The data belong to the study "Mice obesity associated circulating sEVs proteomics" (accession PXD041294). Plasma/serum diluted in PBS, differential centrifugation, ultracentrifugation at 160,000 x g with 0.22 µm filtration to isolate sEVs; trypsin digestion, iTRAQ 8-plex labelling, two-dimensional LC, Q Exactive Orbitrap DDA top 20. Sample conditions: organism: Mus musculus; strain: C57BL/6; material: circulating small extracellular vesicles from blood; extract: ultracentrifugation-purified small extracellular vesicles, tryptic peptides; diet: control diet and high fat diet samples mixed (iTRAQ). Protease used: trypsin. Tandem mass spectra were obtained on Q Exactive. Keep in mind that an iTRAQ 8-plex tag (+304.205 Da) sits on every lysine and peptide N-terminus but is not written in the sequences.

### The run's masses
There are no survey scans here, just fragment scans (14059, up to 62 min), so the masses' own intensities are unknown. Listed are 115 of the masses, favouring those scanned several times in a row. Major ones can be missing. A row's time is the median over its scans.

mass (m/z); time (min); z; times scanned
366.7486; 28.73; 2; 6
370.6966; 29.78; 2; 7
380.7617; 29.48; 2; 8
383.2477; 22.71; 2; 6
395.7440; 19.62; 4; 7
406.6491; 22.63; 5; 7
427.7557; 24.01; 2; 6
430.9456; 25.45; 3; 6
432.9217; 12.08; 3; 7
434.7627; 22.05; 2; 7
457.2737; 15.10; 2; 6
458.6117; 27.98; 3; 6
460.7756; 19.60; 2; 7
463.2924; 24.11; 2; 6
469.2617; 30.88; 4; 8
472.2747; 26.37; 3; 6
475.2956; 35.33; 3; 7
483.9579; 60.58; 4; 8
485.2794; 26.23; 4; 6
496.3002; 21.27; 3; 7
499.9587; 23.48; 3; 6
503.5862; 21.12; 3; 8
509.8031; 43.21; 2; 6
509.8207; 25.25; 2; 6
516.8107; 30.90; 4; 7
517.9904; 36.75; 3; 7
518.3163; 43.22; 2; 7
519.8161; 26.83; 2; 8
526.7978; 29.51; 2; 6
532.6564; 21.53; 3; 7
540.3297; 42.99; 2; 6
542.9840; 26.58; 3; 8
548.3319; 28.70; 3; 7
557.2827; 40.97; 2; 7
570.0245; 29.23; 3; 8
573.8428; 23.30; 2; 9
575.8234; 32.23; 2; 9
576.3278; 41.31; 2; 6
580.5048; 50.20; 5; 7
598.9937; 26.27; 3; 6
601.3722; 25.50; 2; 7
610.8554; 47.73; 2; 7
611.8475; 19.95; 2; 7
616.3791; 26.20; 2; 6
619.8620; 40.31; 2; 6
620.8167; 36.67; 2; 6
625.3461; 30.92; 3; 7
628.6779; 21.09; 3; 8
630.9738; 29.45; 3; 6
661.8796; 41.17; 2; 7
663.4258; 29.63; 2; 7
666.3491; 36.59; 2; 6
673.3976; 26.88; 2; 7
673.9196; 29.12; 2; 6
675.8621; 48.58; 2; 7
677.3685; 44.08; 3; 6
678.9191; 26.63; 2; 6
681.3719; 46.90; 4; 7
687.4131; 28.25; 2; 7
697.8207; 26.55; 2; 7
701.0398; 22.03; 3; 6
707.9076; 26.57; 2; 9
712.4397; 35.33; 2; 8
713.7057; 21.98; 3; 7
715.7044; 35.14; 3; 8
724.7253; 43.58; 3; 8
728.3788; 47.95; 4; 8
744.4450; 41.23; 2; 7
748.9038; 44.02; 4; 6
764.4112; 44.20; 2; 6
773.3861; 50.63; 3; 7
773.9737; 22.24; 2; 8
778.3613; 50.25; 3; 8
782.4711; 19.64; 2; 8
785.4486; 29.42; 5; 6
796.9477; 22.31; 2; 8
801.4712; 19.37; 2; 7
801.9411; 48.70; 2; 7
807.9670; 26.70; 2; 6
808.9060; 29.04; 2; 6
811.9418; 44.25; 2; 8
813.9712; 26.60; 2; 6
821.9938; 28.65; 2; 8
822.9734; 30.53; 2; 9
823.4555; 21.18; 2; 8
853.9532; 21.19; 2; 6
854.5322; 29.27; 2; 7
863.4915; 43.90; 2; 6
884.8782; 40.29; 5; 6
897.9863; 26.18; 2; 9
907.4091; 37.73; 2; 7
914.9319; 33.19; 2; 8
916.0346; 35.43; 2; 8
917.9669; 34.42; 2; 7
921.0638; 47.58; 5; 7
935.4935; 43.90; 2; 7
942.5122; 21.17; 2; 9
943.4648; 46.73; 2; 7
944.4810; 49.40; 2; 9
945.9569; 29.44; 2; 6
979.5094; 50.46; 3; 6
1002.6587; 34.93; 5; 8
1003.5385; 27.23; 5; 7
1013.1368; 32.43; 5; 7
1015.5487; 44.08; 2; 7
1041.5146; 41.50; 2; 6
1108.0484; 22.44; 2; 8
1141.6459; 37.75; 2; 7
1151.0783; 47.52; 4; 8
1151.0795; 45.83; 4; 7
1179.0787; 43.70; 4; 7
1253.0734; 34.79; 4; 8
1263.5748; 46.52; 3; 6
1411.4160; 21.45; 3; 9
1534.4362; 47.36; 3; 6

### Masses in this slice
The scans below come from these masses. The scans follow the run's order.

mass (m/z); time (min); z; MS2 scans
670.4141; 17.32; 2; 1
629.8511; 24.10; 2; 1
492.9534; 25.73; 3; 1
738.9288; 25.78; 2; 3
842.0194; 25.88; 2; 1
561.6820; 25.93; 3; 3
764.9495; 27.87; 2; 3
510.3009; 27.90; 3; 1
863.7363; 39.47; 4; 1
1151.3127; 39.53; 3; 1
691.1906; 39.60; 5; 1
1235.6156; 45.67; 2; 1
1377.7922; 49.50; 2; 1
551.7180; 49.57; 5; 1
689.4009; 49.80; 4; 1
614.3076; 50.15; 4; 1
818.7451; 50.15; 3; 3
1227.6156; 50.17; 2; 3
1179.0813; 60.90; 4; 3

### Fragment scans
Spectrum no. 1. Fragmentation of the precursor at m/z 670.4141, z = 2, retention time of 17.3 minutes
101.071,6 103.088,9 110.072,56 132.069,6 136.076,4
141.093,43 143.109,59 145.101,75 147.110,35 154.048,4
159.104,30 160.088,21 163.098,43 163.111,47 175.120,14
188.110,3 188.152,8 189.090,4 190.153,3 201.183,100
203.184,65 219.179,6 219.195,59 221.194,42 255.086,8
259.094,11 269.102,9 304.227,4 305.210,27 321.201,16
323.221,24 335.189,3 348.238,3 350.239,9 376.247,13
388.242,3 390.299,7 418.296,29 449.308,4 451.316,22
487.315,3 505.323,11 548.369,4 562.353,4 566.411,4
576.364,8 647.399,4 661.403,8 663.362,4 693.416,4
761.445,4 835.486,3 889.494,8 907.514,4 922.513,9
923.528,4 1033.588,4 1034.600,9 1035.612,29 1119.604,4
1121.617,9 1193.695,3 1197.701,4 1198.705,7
Annotated peaks:
- 451.316: y(1)+ +K
- 693.416: y(3)+ +NQ
- 835.486: y(5)+ +AA
- 922.513: y(6)+ +S
- 418.296: b(1)+ +L
- 505.323: b(2)+ +S
- 576.364: b(3)+ +A
- 647.399: b(4)+ +A
- 761.445: b(5)+ +N
- 889.494: b(6)+ +Q
- 562.353: y(2)-NH3+
- 487.315: b(2)-H2O+
- 390.299: a(1)+
- 548.369: a(3)+
- 661.403: p-H2O++
- 101.071: imm(Q)
- 305.210: whole tag
Proposed sequence: LSAANQK, 0.90

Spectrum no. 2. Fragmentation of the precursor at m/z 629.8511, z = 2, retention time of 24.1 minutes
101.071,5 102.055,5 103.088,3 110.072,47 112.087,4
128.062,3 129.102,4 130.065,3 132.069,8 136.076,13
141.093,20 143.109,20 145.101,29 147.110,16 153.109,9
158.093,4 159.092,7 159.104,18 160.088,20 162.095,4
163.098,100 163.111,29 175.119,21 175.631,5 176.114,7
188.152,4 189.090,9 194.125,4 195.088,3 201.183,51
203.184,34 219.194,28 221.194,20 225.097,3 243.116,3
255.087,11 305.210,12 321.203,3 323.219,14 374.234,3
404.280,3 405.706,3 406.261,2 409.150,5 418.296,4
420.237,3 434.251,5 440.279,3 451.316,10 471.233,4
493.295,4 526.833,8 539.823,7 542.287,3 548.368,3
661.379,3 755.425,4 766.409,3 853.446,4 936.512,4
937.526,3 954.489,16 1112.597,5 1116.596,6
Annotated peaks:
- 175.119: y(1)+ +R
- 766.409: y(6)+
- 853.446: y(7)+ +S
- 406.261: b(1)+ +T
- 493.295: b(2)+ +S
- 755.425: b(4)+ +YV
- 158.093: y(1)-NH3+
- 937.526: b(6)-H2O+
- 102.055: imm(E)
- 112.087: imm(R-NH3)
- 136.076: imm(Y)
Proposed sequence: TSYVLSER, 0.90

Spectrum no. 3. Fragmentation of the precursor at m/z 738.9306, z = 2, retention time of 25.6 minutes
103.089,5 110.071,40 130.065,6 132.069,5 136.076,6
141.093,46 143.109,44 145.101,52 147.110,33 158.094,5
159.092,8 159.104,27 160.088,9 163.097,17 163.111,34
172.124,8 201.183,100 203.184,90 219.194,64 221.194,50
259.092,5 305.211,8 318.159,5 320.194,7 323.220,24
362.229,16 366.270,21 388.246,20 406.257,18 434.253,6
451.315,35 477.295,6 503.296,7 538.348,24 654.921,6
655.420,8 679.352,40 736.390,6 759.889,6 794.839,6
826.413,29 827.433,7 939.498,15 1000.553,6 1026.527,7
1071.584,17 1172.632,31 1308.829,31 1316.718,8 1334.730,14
Annotated peaks:
- 451.315: y(1)+ +K
- 538.348: y(2)+ +S
- 1000.553: y(6)+
- 1071.584: y(7)+ +A
- 406.257: b(1)+ +T
- 477.295: b(2)+ +A
- 679.352: b(4)+ +SD
- 826.413: b(5)+ +F
- 939.498: b(6)+ +I
- 1026.527: b(7)+ +S
- 305.211: whole tag
Proposed sequence: TASDFISK, 0.99

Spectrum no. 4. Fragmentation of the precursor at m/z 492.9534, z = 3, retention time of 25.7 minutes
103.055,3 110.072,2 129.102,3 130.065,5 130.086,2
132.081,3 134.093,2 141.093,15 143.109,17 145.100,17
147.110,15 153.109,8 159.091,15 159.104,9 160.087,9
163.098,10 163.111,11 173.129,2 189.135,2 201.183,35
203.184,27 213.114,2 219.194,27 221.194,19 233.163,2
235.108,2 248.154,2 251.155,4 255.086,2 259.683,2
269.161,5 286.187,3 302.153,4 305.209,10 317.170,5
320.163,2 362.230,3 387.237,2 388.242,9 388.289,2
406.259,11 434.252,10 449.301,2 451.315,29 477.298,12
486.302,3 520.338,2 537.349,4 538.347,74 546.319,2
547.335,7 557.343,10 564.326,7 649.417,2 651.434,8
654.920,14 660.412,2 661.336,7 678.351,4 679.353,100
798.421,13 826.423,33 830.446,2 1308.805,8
Same neutral mass as scan 3, at another charge and at about the same time. Recurring here: that scan's b(1)+, b(2)+, b(4)+, b(5)+, y(1)+ and y(2)+.
Annotated peaks:
- 451.315: y(1)+ +K
- 538.347: y(2)+ +S
- 651.434: y(3)+ +I
- 406.259: b(1)+ +T
- 477.298: b(2)+ +A
- 564.326: b(3)+ +S
- 679.353: b(4)+ +D
- 826.423: b(5)+ +F
- 520.338: y(2)-H2O+
- 546.319: b(3)-H2O+
- 661.336: b(4)-H2O+
- 449.301: a(2)+
- 305.209: whole tag
Proposed sequence: TASDFISK, 0.99

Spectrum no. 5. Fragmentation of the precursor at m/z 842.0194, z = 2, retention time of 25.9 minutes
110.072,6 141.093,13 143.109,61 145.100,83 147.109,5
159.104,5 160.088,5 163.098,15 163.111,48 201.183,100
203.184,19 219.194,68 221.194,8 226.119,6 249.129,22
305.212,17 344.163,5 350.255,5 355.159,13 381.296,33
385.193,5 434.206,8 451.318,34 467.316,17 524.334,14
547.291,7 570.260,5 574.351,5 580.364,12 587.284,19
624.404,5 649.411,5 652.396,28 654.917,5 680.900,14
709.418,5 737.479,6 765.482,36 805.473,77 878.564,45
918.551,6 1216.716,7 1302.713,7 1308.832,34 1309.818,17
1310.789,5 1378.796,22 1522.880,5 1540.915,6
Annotated peaks:
- 451.318: y(1)+ +K
- 580.364: y(2)+ +E
- 805.473: y(4)+ +QP
- 918.551: y(5)+ +L
- 652.396: b(3)+ +IFS
- 765.482: b(4)+ +L
- 878.564: b(5)+ +L
- 624.404: a(3)+
- 355.159: internal-QPE
- 305.212: whole tag
Proposed sequence: IFSLLQPEK, 0.90; or IFSLLPQEK, 0.05

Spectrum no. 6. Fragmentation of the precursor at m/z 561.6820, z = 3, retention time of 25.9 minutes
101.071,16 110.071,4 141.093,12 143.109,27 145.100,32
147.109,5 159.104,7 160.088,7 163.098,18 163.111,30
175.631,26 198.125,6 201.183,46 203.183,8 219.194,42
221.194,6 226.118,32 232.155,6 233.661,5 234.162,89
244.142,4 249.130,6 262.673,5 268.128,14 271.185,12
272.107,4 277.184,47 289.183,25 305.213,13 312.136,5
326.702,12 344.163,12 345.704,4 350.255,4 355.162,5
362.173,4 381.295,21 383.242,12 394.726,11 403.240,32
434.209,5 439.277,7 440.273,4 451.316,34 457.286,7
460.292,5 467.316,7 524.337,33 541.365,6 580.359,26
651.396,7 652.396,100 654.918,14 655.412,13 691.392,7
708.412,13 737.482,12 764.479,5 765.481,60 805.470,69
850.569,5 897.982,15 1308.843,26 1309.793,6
Annotated peaks:
- 451.316: y(1)+ +K
- 580.359: y(2)+ +E
- 708.412: y(3)+ +Q
- 805.470: y(4)+ +P
- 403.240: y(4)++
- 652.396: b(3)+ +IFS
- 765.481: b(4)+ +L
- 691.392: y(3)-NH3+
- 345.704: y(3)-H2O++
- 394.726: y(4)-NH3++
- 737.482: a(4)+
- 355.162: internal-PQE
- 101.071: imm(Q)
- 305.213: whole tag
Proposed sequence: IFSLLPQEK, 0.65; or IFSLLQPEK, 0.05

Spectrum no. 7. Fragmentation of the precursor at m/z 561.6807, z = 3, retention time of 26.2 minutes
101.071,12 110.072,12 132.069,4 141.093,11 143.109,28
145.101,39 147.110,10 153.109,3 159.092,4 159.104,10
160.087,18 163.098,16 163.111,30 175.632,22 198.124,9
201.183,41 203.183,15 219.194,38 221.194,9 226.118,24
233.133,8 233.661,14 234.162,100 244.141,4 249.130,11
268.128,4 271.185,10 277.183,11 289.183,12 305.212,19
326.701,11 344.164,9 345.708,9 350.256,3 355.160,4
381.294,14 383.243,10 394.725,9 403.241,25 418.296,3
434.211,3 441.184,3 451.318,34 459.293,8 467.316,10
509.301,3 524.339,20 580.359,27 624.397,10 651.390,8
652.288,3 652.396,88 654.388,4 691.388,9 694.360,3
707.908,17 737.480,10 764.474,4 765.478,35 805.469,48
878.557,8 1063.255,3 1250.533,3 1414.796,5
The same neutral mass as scan 5, in a different charge state and at about the same time. Recurring here: that scan's b(3)+, b(4)+, b(5)+, y(1)+, y(2)+ and y(4)+.
Annotated peaks:
- 451.318: y(1)+ +K
- 580.359: y(2)+ +E
- 805.469: y(4)+ +QP
- 403.241: y(4)++
- 418.296: b(1)+ +I
- 652.396: b(3)+ +FS
- 765.478: b(4)+ +L
- 878.557: b(5)+ +L
- 394.725: y(4)-NH3++
- 624.397: a(3)+
- 737.480: a(4)+
- 355.160: internal-QPE
- 101.071: imm(Q)
- 305.212: whole tag
Proposed sequence: IFSLLQPEK, 0.60; or IFSLLPQEK, 0.40

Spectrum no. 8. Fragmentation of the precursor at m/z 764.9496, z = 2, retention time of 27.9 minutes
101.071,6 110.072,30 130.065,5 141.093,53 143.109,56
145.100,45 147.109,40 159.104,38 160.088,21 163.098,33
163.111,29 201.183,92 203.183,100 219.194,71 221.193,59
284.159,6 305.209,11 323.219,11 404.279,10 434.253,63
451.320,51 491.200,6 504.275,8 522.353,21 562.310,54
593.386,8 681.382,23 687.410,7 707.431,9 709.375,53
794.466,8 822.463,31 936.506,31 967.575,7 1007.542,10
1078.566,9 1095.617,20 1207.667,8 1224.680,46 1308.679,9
Annotated peaks:
- 451.320: y(1)+ +K
- 522.353: y(2)+ +A
- 593.386: y(3)+ +A
- 707.431: y(4)+ +N
- 967.575: y(6)+ +FI
- 434.253: b(1)+ +E
- 562.310: b(2)+ +Q
- 709.375: b(3)+ +F
- 822.463: b(4)+ +I
- 936.506: b(5)+ +N
- 1007.542: b(6)+ +A
- 1078.566: b(7)+ +A
- 681.382: a(3)+
- 794.466: a(4)+
- 101.071: imm(Q)
- 305.209: whole tag
Proposed sequence: EQFINAAK, 0.99

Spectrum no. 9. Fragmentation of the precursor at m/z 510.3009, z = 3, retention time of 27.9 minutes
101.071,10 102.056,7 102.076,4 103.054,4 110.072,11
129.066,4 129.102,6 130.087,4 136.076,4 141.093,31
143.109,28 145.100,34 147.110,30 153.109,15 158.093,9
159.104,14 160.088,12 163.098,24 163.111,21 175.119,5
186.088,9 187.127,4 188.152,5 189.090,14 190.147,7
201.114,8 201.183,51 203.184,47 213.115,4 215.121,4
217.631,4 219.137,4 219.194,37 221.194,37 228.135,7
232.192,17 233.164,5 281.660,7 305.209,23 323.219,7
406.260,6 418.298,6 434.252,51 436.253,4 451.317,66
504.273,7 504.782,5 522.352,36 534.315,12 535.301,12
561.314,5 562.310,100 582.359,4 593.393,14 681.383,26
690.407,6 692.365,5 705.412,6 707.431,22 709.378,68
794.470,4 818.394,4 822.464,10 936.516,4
The same neutral mass as scan 8, at another charge and at about the same time. The peaks in common include that scan's b(2)+, b(3)+, b(4)+, b(5)+, y(1)+, y(2)+, y(3)+ and y(4)+.
Annotated peaks:
- 451.317: y(1)+ +K
- 522.352: y(2)+ +A
- 593.393: y(3)+ +A
- 707.431: y(4)+ +N
- 434.252: b(1)+ +E
- 562.310: b(2)+ +Q
- 709.378: b(3)+ +F
- 822.464: b(4)+ +I
- 936.516: b(5)+ +N
- 690.407: y(4)-NH3+
- 406.260: a(1)+
- 534.315: a(2)+
- 681.383: a(3)+
- 794.470: a(4)+
- 158.093: internal-NA-CO
- 186.088: internal-NA
- 228.135: internal-IN
- 101.071: imm(Q)
- 102.056: imm(E)
- 305.209: whole tag
Proposed sequence: EQFINAAK, 0.99

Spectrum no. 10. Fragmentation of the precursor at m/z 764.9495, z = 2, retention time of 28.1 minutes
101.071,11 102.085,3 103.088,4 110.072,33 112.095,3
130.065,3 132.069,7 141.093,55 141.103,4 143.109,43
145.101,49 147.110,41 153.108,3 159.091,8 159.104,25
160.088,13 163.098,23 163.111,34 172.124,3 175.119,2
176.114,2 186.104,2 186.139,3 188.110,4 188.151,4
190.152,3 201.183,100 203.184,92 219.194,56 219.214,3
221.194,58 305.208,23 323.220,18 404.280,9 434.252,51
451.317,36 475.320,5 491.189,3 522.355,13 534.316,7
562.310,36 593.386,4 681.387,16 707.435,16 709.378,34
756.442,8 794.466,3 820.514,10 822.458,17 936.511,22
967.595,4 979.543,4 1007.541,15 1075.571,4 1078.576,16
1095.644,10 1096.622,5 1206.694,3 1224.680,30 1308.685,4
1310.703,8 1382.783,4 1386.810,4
Same precursor as scan 8 and at about the same time. Recurring here: scan 8's b(5)+, b(6)+, b(7)+, y(1)+, y(2)+, y(3)+, y(4)+ and y(6)+.
Annotated peaks:
- 451.317: y(1)+ +K
- 522.355: y(2)+ +A
- 593.386: y(3)+ +A
- 707.435: y(4)+ +N
- 820.514: y(5)+ +I
- 967.595: y(6)+ +F
- 1095.644: y(7)+ +Q
- 434.252: b(1)+ +E
- 562.310: b(2)+ +Q
- 709.378: b(3)+ +F
- 822.458: b(4)+ +I
- 936.511: b(5)+ +N
- 1007.541: b(6)+ +A
- 1078.576: b(7)+ +A
- 534.316: a(2)+
- 681.387: a(3)+
- 794.466: a(4)+
- 979.543: a(6)+
- 756.442: p-NH3++
- 101.071: imm(Q)
Proposed sequence: EQFINAAK, 0.99

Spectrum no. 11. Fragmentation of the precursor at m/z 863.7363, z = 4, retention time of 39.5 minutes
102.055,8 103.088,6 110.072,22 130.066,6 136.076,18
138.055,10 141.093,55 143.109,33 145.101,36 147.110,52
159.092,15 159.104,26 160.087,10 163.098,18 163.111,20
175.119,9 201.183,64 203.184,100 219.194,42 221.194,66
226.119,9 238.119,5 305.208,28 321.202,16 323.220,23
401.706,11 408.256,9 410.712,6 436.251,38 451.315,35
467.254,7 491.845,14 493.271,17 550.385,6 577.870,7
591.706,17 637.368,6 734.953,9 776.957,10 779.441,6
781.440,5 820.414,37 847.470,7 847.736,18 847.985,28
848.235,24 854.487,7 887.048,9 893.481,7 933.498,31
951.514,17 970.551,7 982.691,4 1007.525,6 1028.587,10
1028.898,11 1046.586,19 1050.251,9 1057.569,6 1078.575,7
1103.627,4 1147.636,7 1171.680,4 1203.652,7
Annotated peaks:
- 451.315: y(1)+ +K
- 550.385: y(2)+ +V
- 982.691: y(3)+ +K
- 491.845: y(3)++
- 577.870: y(5)++ +GD
- 591.706: y(7)+++ +WK
- 436.251: b(1)+ +M
- 493.271: b(2)+ +G
- 820.414: b(5)+ +PTE
- 933.498: b(6)+ +L
- 1046.586: b(7)+ +L
- 408.256: a(1)+
- 847.736: p-CH4SO++++
- 102.055: imm(E)
- 159.092: imm(W)
- 305.208: whole tag
- 847.985: p-CH4SO++++ 13C
- 848.235: p-CH4SO++++ 13C2
Proposed sequence: MGPTELLIEM[Oxidation]EDWKGDKVK, 0.98

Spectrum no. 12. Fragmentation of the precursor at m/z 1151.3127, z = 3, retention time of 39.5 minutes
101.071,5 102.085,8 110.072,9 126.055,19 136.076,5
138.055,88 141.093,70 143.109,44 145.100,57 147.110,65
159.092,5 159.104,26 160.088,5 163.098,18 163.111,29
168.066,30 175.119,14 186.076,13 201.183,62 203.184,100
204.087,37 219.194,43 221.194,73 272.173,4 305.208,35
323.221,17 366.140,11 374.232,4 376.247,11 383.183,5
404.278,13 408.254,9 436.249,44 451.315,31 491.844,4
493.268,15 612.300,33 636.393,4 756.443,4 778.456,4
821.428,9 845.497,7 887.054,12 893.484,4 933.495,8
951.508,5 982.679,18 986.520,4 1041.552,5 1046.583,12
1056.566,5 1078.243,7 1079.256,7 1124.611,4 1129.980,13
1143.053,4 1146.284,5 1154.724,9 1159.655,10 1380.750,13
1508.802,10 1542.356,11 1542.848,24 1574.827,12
The same neutral mass as scan 11, in a different charge state and at about the same time. Recurring here: scan 11's b(1)+, b(2)+, b(6)+, b(7)+, y(1)+, y(3)+ and y(3)++.
Annotated peaks:
- 451.315: y(1)+ +K
- 982.679: y(3)+ +KV
- 491.844: y(3)++
- 1154.724: y(5)+ +GD
- 887.054: y(7)++ +WK
- 436.249: b(1)+ +M
- 493.268: b(2)+ +G
- 933.495: b(6)+
- 1046.583: b(7)+ +L
- 1159.655: b(8)+ +I
- 408.254: a(1)+
- 159.092: imm(W)
- 305.208: whole tag
Proposed sequence: MGPTELLIEM[Oxidation]EDWKGDKVK, 0.90

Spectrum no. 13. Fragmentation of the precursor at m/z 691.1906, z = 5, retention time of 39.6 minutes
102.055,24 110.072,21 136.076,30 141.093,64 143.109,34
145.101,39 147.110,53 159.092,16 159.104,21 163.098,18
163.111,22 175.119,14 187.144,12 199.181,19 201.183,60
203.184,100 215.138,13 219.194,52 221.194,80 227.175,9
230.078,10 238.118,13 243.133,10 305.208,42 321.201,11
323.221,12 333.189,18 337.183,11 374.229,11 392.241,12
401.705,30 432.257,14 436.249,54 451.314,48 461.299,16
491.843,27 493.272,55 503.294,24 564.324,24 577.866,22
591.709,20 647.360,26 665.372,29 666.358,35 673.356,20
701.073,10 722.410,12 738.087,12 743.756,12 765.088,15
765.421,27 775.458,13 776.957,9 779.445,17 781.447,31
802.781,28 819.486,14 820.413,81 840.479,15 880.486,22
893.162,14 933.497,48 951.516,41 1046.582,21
The same neutral mass as scan 12, at another charge and at about the same time. The peaks in common include that scan's b(1)+, b(2)+, b(6)+, b(7)+, y(1)+ and y(3)++.
Annotated peaks:
- 451.314: y(1)+ +K
- 491.843: y(3)++ +KV
- 577.866: y(5)++ +GD
- 591.709: y(7)+++ +WK
- 765.088: y(11)+++
- 802.781: y(12)+++ +I
- 840.479: y(13)+++ +L
- 436.249: b(1)+ +M
- 493.272: b(2)+ +G
- 820.413: b(5)+ +PTE
- 933.497: b(6)+ +L
- 1046.582: b(7)+ +L
- 673.356: b(4)-H2O+
- 102.055: imm(E)
- 159.092: imm(W)
- 305.208: whole tag
- 765.421: y(11)+++ 13C
Proposed sequence: MGPTELLIEM[Oxidation]EDWKGDKVK, 0.95

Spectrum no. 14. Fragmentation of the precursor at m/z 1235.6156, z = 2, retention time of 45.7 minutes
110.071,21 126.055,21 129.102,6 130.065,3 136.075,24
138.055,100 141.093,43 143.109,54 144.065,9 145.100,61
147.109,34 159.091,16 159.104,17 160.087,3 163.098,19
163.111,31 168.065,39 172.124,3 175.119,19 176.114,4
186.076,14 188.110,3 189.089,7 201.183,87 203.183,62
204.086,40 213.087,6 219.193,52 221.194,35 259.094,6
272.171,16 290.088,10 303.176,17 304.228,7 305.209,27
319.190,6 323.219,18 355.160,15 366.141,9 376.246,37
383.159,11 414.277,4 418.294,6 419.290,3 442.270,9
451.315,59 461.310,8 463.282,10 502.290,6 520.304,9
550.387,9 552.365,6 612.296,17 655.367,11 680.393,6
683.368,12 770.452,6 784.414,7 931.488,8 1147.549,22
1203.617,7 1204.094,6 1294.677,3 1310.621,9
Annotated peaks:
- 451.315: y(1)+ +K
- 550.387: y(2)+ +V
- 376.246: b(1)+ +A
- 463.282: b(2)+ +S
- 520.304: b(3)+ +G
- 683.368: b(4)+ +Y
- 784.414: b(5)+ +T
- 931.488: b(6)+ +F
- 1147.549: b(8)+ +TD
- 1310.621: b(9)+ +Y
- 502.290: b(3)-H2O+
- 1203.617: p-CH4SO++
- 136.075: imm(Y)
- 159.091: imm(W)
Proposed sequence: ASGYTFTDYYM[Oxidation]NWVK, 0.98

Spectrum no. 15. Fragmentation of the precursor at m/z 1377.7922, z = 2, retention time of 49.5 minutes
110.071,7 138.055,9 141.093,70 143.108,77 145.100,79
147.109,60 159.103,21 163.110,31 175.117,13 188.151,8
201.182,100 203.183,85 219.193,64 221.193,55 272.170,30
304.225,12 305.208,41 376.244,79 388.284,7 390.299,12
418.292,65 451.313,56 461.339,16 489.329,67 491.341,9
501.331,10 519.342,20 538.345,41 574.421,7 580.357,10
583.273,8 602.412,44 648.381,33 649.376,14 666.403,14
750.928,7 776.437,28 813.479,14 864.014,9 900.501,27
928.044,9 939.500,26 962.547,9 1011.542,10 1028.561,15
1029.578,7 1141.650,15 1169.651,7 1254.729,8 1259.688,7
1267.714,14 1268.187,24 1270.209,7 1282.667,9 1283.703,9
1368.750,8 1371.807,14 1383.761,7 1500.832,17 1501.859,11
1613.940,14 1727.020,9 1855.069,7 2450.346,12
Annotated peaks:
- 451.313: y(1)+ +K
- 538.345: y(2)+ +S
- 666.403: y(3)+ +Q
- 813.479: y(4)+ +F
- 900.501: y(5)+ +S
- 1028.561: y(6)+ +Q
- 1141.650: y(7)+ +L
- 1254.729: y(8)+ +L
- 1383.761: y(9)+ +E
- 418.292: b(1)+ +L
- 519.342: b(2)+ +T
- 648.381: b(3)+ +E
- 776.437: b(4)+ +Q
- 939.500: b(5)+ +Y
- 1371.807: b(6)+ +K
- 1500.832: b(7)+ +E
- 750.928: b(7)++
- 1613.940: b(8)+ +L
- 1727.020: b(9)+ +L
- 864.014: b(9)++
- 1855.069: b(10)+ +Q
- 928.044: b(10)++
- 649.376: y(3)-NH3+
- 1011.542: y(6)-NH3+
- 501.331: b(2)-H2O+
- 962.547: b(11)-H2O++
- 390.299: a(1)+
- 491.341: a(2)+
- 305.208: whole tag
Proposed sequence: LTEQYKELLQSFQSK, 0.99

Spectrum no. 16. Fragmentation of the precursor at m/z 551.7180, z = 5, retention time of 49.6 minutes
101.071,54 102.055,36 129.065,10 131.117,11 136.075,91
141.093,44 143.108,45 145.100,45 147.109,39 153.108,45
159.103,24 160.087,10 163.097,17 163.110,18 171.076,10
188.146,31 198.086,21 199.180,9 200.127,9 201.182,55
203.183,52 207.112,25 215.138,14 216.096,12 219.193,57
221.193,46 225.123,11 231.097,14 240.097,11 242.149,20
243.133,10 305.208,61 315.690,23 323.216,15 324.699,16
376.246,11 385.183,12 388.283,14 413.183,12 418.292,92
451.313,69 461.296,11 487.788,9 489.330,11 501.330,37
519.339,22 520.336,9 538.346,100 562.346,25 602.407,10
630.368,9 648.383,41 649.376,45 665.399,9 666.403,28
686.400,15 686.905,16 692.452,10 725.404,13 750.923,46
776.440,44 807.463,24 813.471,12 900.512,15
Same neutral mass as scan 15, at another charge and at about the same time. The peaks in common include that scan's b(3)+, b(4)+, b(7)++, y(1)+, y(2)+, y(3)+, y(4)+ and y(5)+.
Annotated peaks:
- 451.313: y(1)+ +K
- 538.346: y(2)+ +S
- 666.403: y(3)+ +Q
- 813.471: y(4)+ +F
- 900.512: y(5)+ +S
- 418.292: b(1)+ +L
- 519.339: b(2)+ +T
- 648.383: b(3)+ +E
- 776.440: b(4)+ +Q
- 686.400: b(6)++ +YK
- 750.923: b(7)++ +E
- 807.463: b(8)++ +L
- 520.336: y(2)-H2O+
- 649.376: y(3)-NH3+
- 324.699: y(3)-H2O++
- 501.330: b(2)-H2O+
- 630.368: b(3)-H2O+
- 198.086: internal-QS-H2O
- 215.138: internal-EL-CO
- 216.096: internal-QS
- 225.123: internal-EL-H2O
- 231.097: internal-TE
- 242.149: internal-LQ
- 243.133: internal-EL
- 562.346: internal-KE
- 725.404: internal-YKE
- 101.071: imm(Q)
- 102.055: imm(E)
- 136.075: imm(Y)
- 305.208: whole tag
- 686.905: b(6)++ 13C
Proposed sequence: LTEQYKELLQSFQSK, 0.99

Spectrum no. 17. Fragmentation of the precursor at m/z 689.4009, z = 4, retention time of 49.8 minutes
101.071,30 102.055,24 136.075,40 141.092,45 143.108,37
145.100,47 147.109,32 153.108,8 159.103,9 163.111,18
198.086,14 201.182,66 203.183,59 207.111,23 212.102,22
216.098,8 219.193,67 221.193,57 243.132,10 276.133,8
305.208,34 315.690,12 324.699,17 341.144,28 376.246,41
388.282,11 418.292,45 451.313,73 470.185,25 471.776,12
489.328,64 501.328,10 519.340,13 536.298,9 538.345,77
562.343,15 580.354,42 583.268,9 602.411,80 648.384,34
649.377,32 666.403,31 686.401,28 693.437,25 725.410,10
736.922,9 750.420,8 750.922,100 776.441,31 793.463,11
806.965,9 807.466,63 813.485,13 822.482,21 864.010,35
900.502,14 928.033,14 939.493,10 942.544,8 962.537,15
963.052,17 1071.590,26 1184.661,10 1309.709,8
Same neutral mass as scan 15, in a different charge state and at about the same time. The peaks in common include that scan's b(5)+, b(7)++, b(9)++, b(10)++, y(1)+, y(2)+, y(3)+ and y(5)+.
Annotated peaks:
- 451.313: y(1)+ +K
- 538.345: y(2)+ +S
- 666.403: y(3)+ +Q
- 900.502: y(5)+ +SF
- 418.292: b(1)+ +L
- 519.340: b(2)+ +T
- 648.384: b(3)+ +E
- 776.441: b(4)+ +Q
- 939.493: b(5)+ +Y
- 686.401: b(6)++ +K
- 750.922: b(7)++ +E
- 807.466: b(8)++ +L
- 864.010: b(9)++ +L
- 928.033: b(10)++ +Q
- 649.377: y(3)-NH3+
- 324.699: y(3)-H2O++
- 501.328: b(2)-H2O+
- 962.537: b(11)-H2O++
- 725.410: internal-YKE
- 101.071: imm(Q)
- 102.055: imm(E)
- 136.075: imm(Y)
- 305.208: whole tag
Proposed sequence: LTEQYKELLQSFQSK, 0.99

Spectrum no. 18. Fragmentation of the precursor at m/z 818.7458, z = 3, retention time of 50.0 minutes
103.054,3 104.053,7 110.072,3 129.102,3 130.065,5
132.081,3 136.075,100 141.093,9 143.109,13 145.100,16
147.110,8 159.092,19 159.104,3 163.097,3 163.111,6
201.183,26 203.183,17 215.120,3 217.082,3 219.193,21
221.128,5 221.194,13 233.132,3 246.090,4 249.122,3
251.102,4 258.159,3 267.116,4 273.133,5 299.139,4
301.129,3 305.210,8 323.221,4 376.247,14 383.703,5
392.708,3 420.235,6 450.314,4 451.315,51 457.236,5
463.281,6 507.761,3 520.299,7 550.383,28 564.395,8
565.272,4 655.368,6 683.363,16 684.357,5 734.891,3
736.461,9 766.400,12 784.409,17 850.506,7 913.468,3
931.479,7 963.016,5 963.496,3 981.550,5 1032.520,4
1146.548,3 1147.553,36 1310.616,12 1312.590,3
Compared with scan 14, this peptide measures about 16.00 Da lighter. Shared peaks include scan 14's b(3)+, b(4)+, b(5)+, b(6)+, b(8)+, b(9)+, y(1)+ and y(2)+.
Annotated peaks:
- 451.315: y(1)+ +K
- 550.383: y(2)+ +V
- 736.461: y(3)+ +W
- 850.506: y(4)+ +N
- 981.550: y(5)+ +M
- 376.247: b(1)+ +A
- 463.281: b(2)+ +S
- 520.299: b(3)+ +G
- 683.363: b(4)+ +Y
- 784.409: b(5)+ +T
- 931.479: b(6)+ +F
- 1032.520: b(7)+ +T
- 1147.553: b(8)+ +D
- 1310.616: b(9)+ +Y
- 766.400: b(5)-H2O+
- 913.468: b(6)-H2O+
- 655.368: a(4)+
- 217.082: internal-TD
- 221.128: internal-TF-CO
- 246.090: internal-MN
- 249.122: internal-TF
- 273.133: internal-NW-CO
- 301.129: internal-NW
- 104.053: imm(M)
- 136.075: imm(Y)
- 159.092: imm(W)
- 305.210: whole tag
Proposed sequence: ASGYTFTDYYMNWVK, 0.99

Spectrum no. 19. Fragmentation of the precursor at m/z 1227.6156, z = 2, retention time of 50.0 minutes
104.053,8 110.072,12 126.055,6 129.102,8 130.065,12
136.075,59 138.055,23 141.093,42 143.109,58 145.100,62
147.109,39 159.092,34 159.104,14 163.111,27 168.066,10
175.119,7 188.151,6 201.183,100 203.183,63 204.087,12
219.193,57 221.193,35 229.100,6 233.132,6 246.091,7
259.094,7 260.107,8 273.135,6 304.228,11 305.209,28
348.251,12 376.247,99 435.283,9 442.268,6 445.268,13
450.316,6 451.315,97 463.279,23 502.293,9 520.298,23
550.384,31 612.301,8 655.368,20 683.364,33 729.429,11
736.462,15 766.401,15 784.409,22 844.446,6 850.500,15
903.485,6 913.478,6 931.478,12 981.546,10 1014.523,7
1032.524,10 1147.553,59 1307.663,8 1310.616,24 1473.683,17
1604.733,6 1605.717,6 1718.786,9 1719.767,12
The same neutral mass as scan 18, in a different charge state and at about the same time. The peaks in common include scan 18's b(7)+, b(8)+, b(9)+, y(1)+, y(2)+, y(3)+, y(4)+ and y(5)+.
Annotated peaks:
- 451.315: y(1)+ +K
- 550.384: y(2)+ +V
- 736.462: y(3)+ +W
- 850.500: y(4)+ +N
- 981.546: y(5)+ +M
- 1307.663: y(7)+ +YY
- 376.247: b(1)+ +A
- 463.279: b(2)+ +S
- 520.298: b(3)+ +G
- 683.364: b(4)+ +Y
- 784.409: b(5)+ +T
- 931.478: b(6)+ +F
- 1032.524: b(7)+ +T
- 1147.553: b(8)+ +D
- 1310.616: b(9)+ +Y
- 1473.683: b(10)+ +Y
- 1604.733: b(11)+ +M
- 445.268: b(2)-H2O+
- 502.293: b(3)-H2O+
- 766.401: b(5)-H2O+
- 913.478: b(6)-H2O+
- 1014.523: b(7)-H2O+
- 348.251: a(1)+
- 435.283: a(2)+
- 655.368: a(4)+
- 903.485: a(6)+
- 246.091: internal-MN
- 104.053: imm(M)
- 136.075: imm(Y)
- 159.092: imm(W)
- 305.209: whole tag
Proposed sequence: ASGYTFTDYYMNWVK, 0.99

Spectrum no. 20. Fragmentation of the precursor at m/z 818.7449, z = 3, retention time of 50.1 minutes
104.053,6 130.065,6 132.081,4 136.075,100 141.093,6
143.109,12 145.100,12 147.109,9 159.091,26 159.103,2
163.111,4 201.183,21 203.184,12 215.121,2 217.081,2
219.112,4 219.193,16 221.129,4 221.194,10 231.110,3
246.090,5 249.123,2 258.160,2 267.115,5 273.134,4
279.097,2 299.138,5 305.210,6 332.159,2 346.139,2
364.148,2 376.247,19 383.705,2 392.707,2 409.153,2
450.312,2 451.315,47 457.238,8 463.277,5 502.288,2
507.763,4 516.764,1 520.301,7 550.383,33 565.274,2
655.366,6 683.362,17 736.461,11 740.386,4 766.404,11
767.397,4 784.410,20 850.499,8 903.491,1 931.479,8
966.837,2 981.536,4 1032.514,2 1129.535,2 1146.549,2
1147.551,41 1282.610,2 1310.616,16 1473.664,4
Same precursor as scan 18 and at about the same time. Recurring here: scan 18's b(7)+, b(8)+, b(9)+, y(1)+, y(2)+, y(3)+, y(4)+ and y(5)+.
Annotated peaks:
- 451.315: y(1)+ +K
- 550.383: y(2)+ +V
- 736.461: y(3)+ +W
- 850.499: y(4)+ +N
- 981.536: y(5)+ +M
- 376.247: b(1)+ +A
- 463.277: b(2)+ +S
- 520.301: b(3)+ +G
- 683.362: b(4)+ +Y
- 784.410: b(5)+ +T
- 931.479: b(6)+ +F
- 1032.514: b(7)+ +T
- 1147.551: b(8)+ +D
- 1310.616: b(9)+ +Y
- 1473.664: b(10)+ +Y
- 502.288: b(3)-H2O+
- 766.404: b(5)-H2O+
- 1129.535: b(8)-H2O+
- 655.366: a(4)+
- 1282.610: a(9)+
- 217.081: internal-TD
- 221.129: internal-TF-CO
- 231.110: internal-TF-H2O
- 246.090: internal-MN
- 249.123: internal-TF
- 279.097: internal-DY
- 346.139: internal-FTD-H2O
- 364.148: internal-FTD
- 409.153: internal-YMN
- 104.053: imm(M)
- 136.075: imm(Y)
- 159.091: imm(W)
- 305.210: whole tag
Proposed sequence: ASGYTFTDYYMNWVK, 0.99

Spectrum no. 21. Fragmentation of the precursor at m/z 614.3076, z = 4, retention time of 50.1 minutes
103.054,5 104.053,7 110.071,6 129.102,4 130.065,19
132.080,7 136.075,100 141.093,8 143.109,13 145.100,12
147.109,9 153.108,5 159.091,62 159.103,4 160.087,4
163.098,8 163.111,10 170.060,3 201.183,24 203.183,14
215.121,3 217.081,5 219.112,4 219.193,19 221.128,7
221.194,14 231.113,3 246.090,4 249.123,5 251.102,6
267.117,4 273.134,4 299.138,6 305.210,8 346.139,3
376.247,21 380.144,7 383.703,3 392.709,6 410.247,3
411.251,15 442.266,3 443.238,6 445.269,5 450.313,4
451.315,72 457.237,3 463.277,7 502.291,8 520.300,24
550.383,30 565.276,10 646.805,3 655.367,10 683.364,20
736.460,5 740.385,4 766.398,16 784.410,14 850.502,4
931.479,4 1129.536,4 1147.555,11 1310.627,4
The same neutral mass as scan 20, at another charge and at about the same time. Recurring here: that scan's b(5)+, b(6)+, b(8)+, b(9)+, y(1)+, y(2)+, y(3)+ and y(4)+.
Annotated peaks:
- 451.315: y(1)+ +K
- 550.383: y(2)+ +V
- 736.460: y(3)+ +W
- 850.502: y(4)+ +N
- 376.247: b(1)+ +A
- 463.277: b(2)+ +S
- 520.300: b(3)+ +G
- 683.364: b(4)+ +Y
- 784.410: b(5)+ +T
- 931.479: b(6)+ +F
- 1147.555: b(8)+ +TD
- 1310.627: b(9)+ +Y
- 445.269: b(2)-H2O+
- 502.291: b(3)-H2O+
- 766.398: b(5)-H2O+
- 1129.536: b(8)-H2O+
- 655.367: a(4)+
- 217.081: internal-TD
- 221.128: internal-TF-CO
- 231.113: internal-TF-H2O
- 246.090: internal-MN
- 249.123: internal-TF
- 380.144: internal-TDY
- 104.053: imm(M)
- 136.075: imm(Y)
- 159.091: imm(W)
- 305.210: whole tag
Proposed sequence: ASGYTFTDYYMNWVK, 0.99

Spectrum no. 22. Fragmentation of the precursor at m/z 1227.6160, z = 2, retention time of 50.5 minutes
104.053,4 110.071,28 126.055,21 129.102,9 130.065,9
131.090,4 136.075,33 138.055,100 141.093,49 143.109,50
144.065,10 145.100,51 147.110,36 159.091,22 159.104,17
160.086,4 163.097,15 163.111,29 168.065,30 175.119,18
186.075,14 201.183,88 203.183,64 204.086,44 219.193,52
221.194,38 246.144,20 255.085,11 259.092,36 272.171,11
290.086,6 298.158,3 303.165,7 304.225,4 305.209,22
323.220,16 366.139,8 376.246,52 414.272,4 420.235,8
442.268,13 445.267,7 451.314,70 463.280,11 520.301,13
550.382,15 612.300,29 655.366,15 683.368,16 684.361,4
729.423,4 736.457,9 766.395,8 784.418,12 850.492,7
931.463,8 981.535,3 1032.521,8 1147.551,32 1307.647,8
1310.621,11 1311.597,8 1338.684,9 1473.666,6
Same precursor as scan 19 and at about the same time. The peaks in common include that scan's b(9)+, b(10)+, y(1)+, y(2)+, y(3)+, y(4)+, y(5)+ and y(7)+.
Annotated peaks:
- 451.314: y(1)+ +K
- 550.382: y(2)+ +V
- 736.457: y(3)+ +W
- 850.492: y(4)+ +N
- 981.535: y(5)+ +M
- 1307.647: y(7)+ +YY
- 376.246: b(1)+ +A
- 463.280: b(2)+ +S
- 520.301: b(3)+ +G
- 683.368: b(4)+ +Y
- 784.418: b(5)+ +T
- 931.463: b(6)+ +F
- 1032.521: b(7)+ +T
- 1147.551: b(8)+ +D
- 1310.621: b(9)+ +Y
- 1473.666: b(10)+ +Y
- 445.267: b(2)-H2O+
- 766.395: b(5)-H2O+
- 655.366: a(4)+
- 104.053: imm(M)
- 136.075: imm(Y)
- 159.091: imm(W)
- 305.209: whole tag
Proposed sequence: ASGYTFTDYYMNWVK, 0.99

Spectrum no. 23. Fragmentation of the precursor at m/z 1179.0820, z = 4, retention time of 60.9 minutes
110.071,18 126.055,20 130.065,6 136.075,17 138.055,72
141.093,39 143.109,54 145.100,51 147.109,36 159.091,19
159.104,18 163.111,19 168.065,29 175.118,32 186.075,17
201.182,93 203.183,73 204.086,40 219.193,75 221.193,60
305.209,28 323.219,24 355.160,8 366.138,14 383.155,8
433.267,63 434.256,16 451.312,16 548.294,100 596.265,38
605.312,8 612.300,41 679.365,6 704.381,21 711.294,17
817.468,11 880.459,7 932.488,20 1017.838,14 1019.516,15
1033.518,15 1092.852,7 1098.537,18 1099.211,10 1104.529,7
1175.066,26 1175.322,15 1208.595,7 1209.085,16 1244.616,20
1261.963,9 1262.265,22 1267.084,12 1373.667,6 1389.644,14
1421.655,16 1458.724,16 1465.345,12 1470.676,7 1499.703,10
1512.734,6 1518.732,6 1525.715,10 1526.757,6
Annotated peaks: nothing assigned
Proposed sequence: not identified

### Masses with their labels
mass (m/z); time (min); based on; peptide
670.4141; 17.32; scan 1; LSAANQK
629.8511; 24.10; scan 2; TSYVLSER
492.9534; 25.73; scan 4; TASDFISK
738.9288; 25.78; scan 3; TASDFISK
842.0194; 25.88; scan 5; IFSLLQPEK
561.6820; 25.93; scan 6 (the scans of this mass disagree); IFSLLPQEK (uncertain)
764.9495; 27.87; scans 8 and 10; EQFINAAK
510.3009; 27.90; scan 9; EQFINAAK
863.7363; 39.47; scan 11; MGPTELLIEM[Oxidation]EDWKGDKVK
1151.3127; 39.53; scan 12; MGPTELLIEM[Oxidation]EDWKGDKVK
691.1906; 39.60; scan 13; MGPTELLIEM[Oxidation]EDWKGDKVK
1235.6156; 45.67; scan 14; ASGYTFTDYYM[Oxidation]NWVK
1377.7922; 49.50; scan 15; LTEQYKELLQSFQSK
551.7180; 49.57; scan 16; LTEQYKELLQSFQSK
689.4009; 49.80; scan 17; LTEQYKELLQSFQSK
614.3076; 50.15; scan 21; ASGYTFTDYYMNWVK
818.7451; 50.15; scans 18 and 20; ASGYTFTDYYMNWVK
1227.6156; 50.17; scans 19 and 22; ASGYTFTDYYMNWVK
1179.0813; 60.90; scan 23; unknown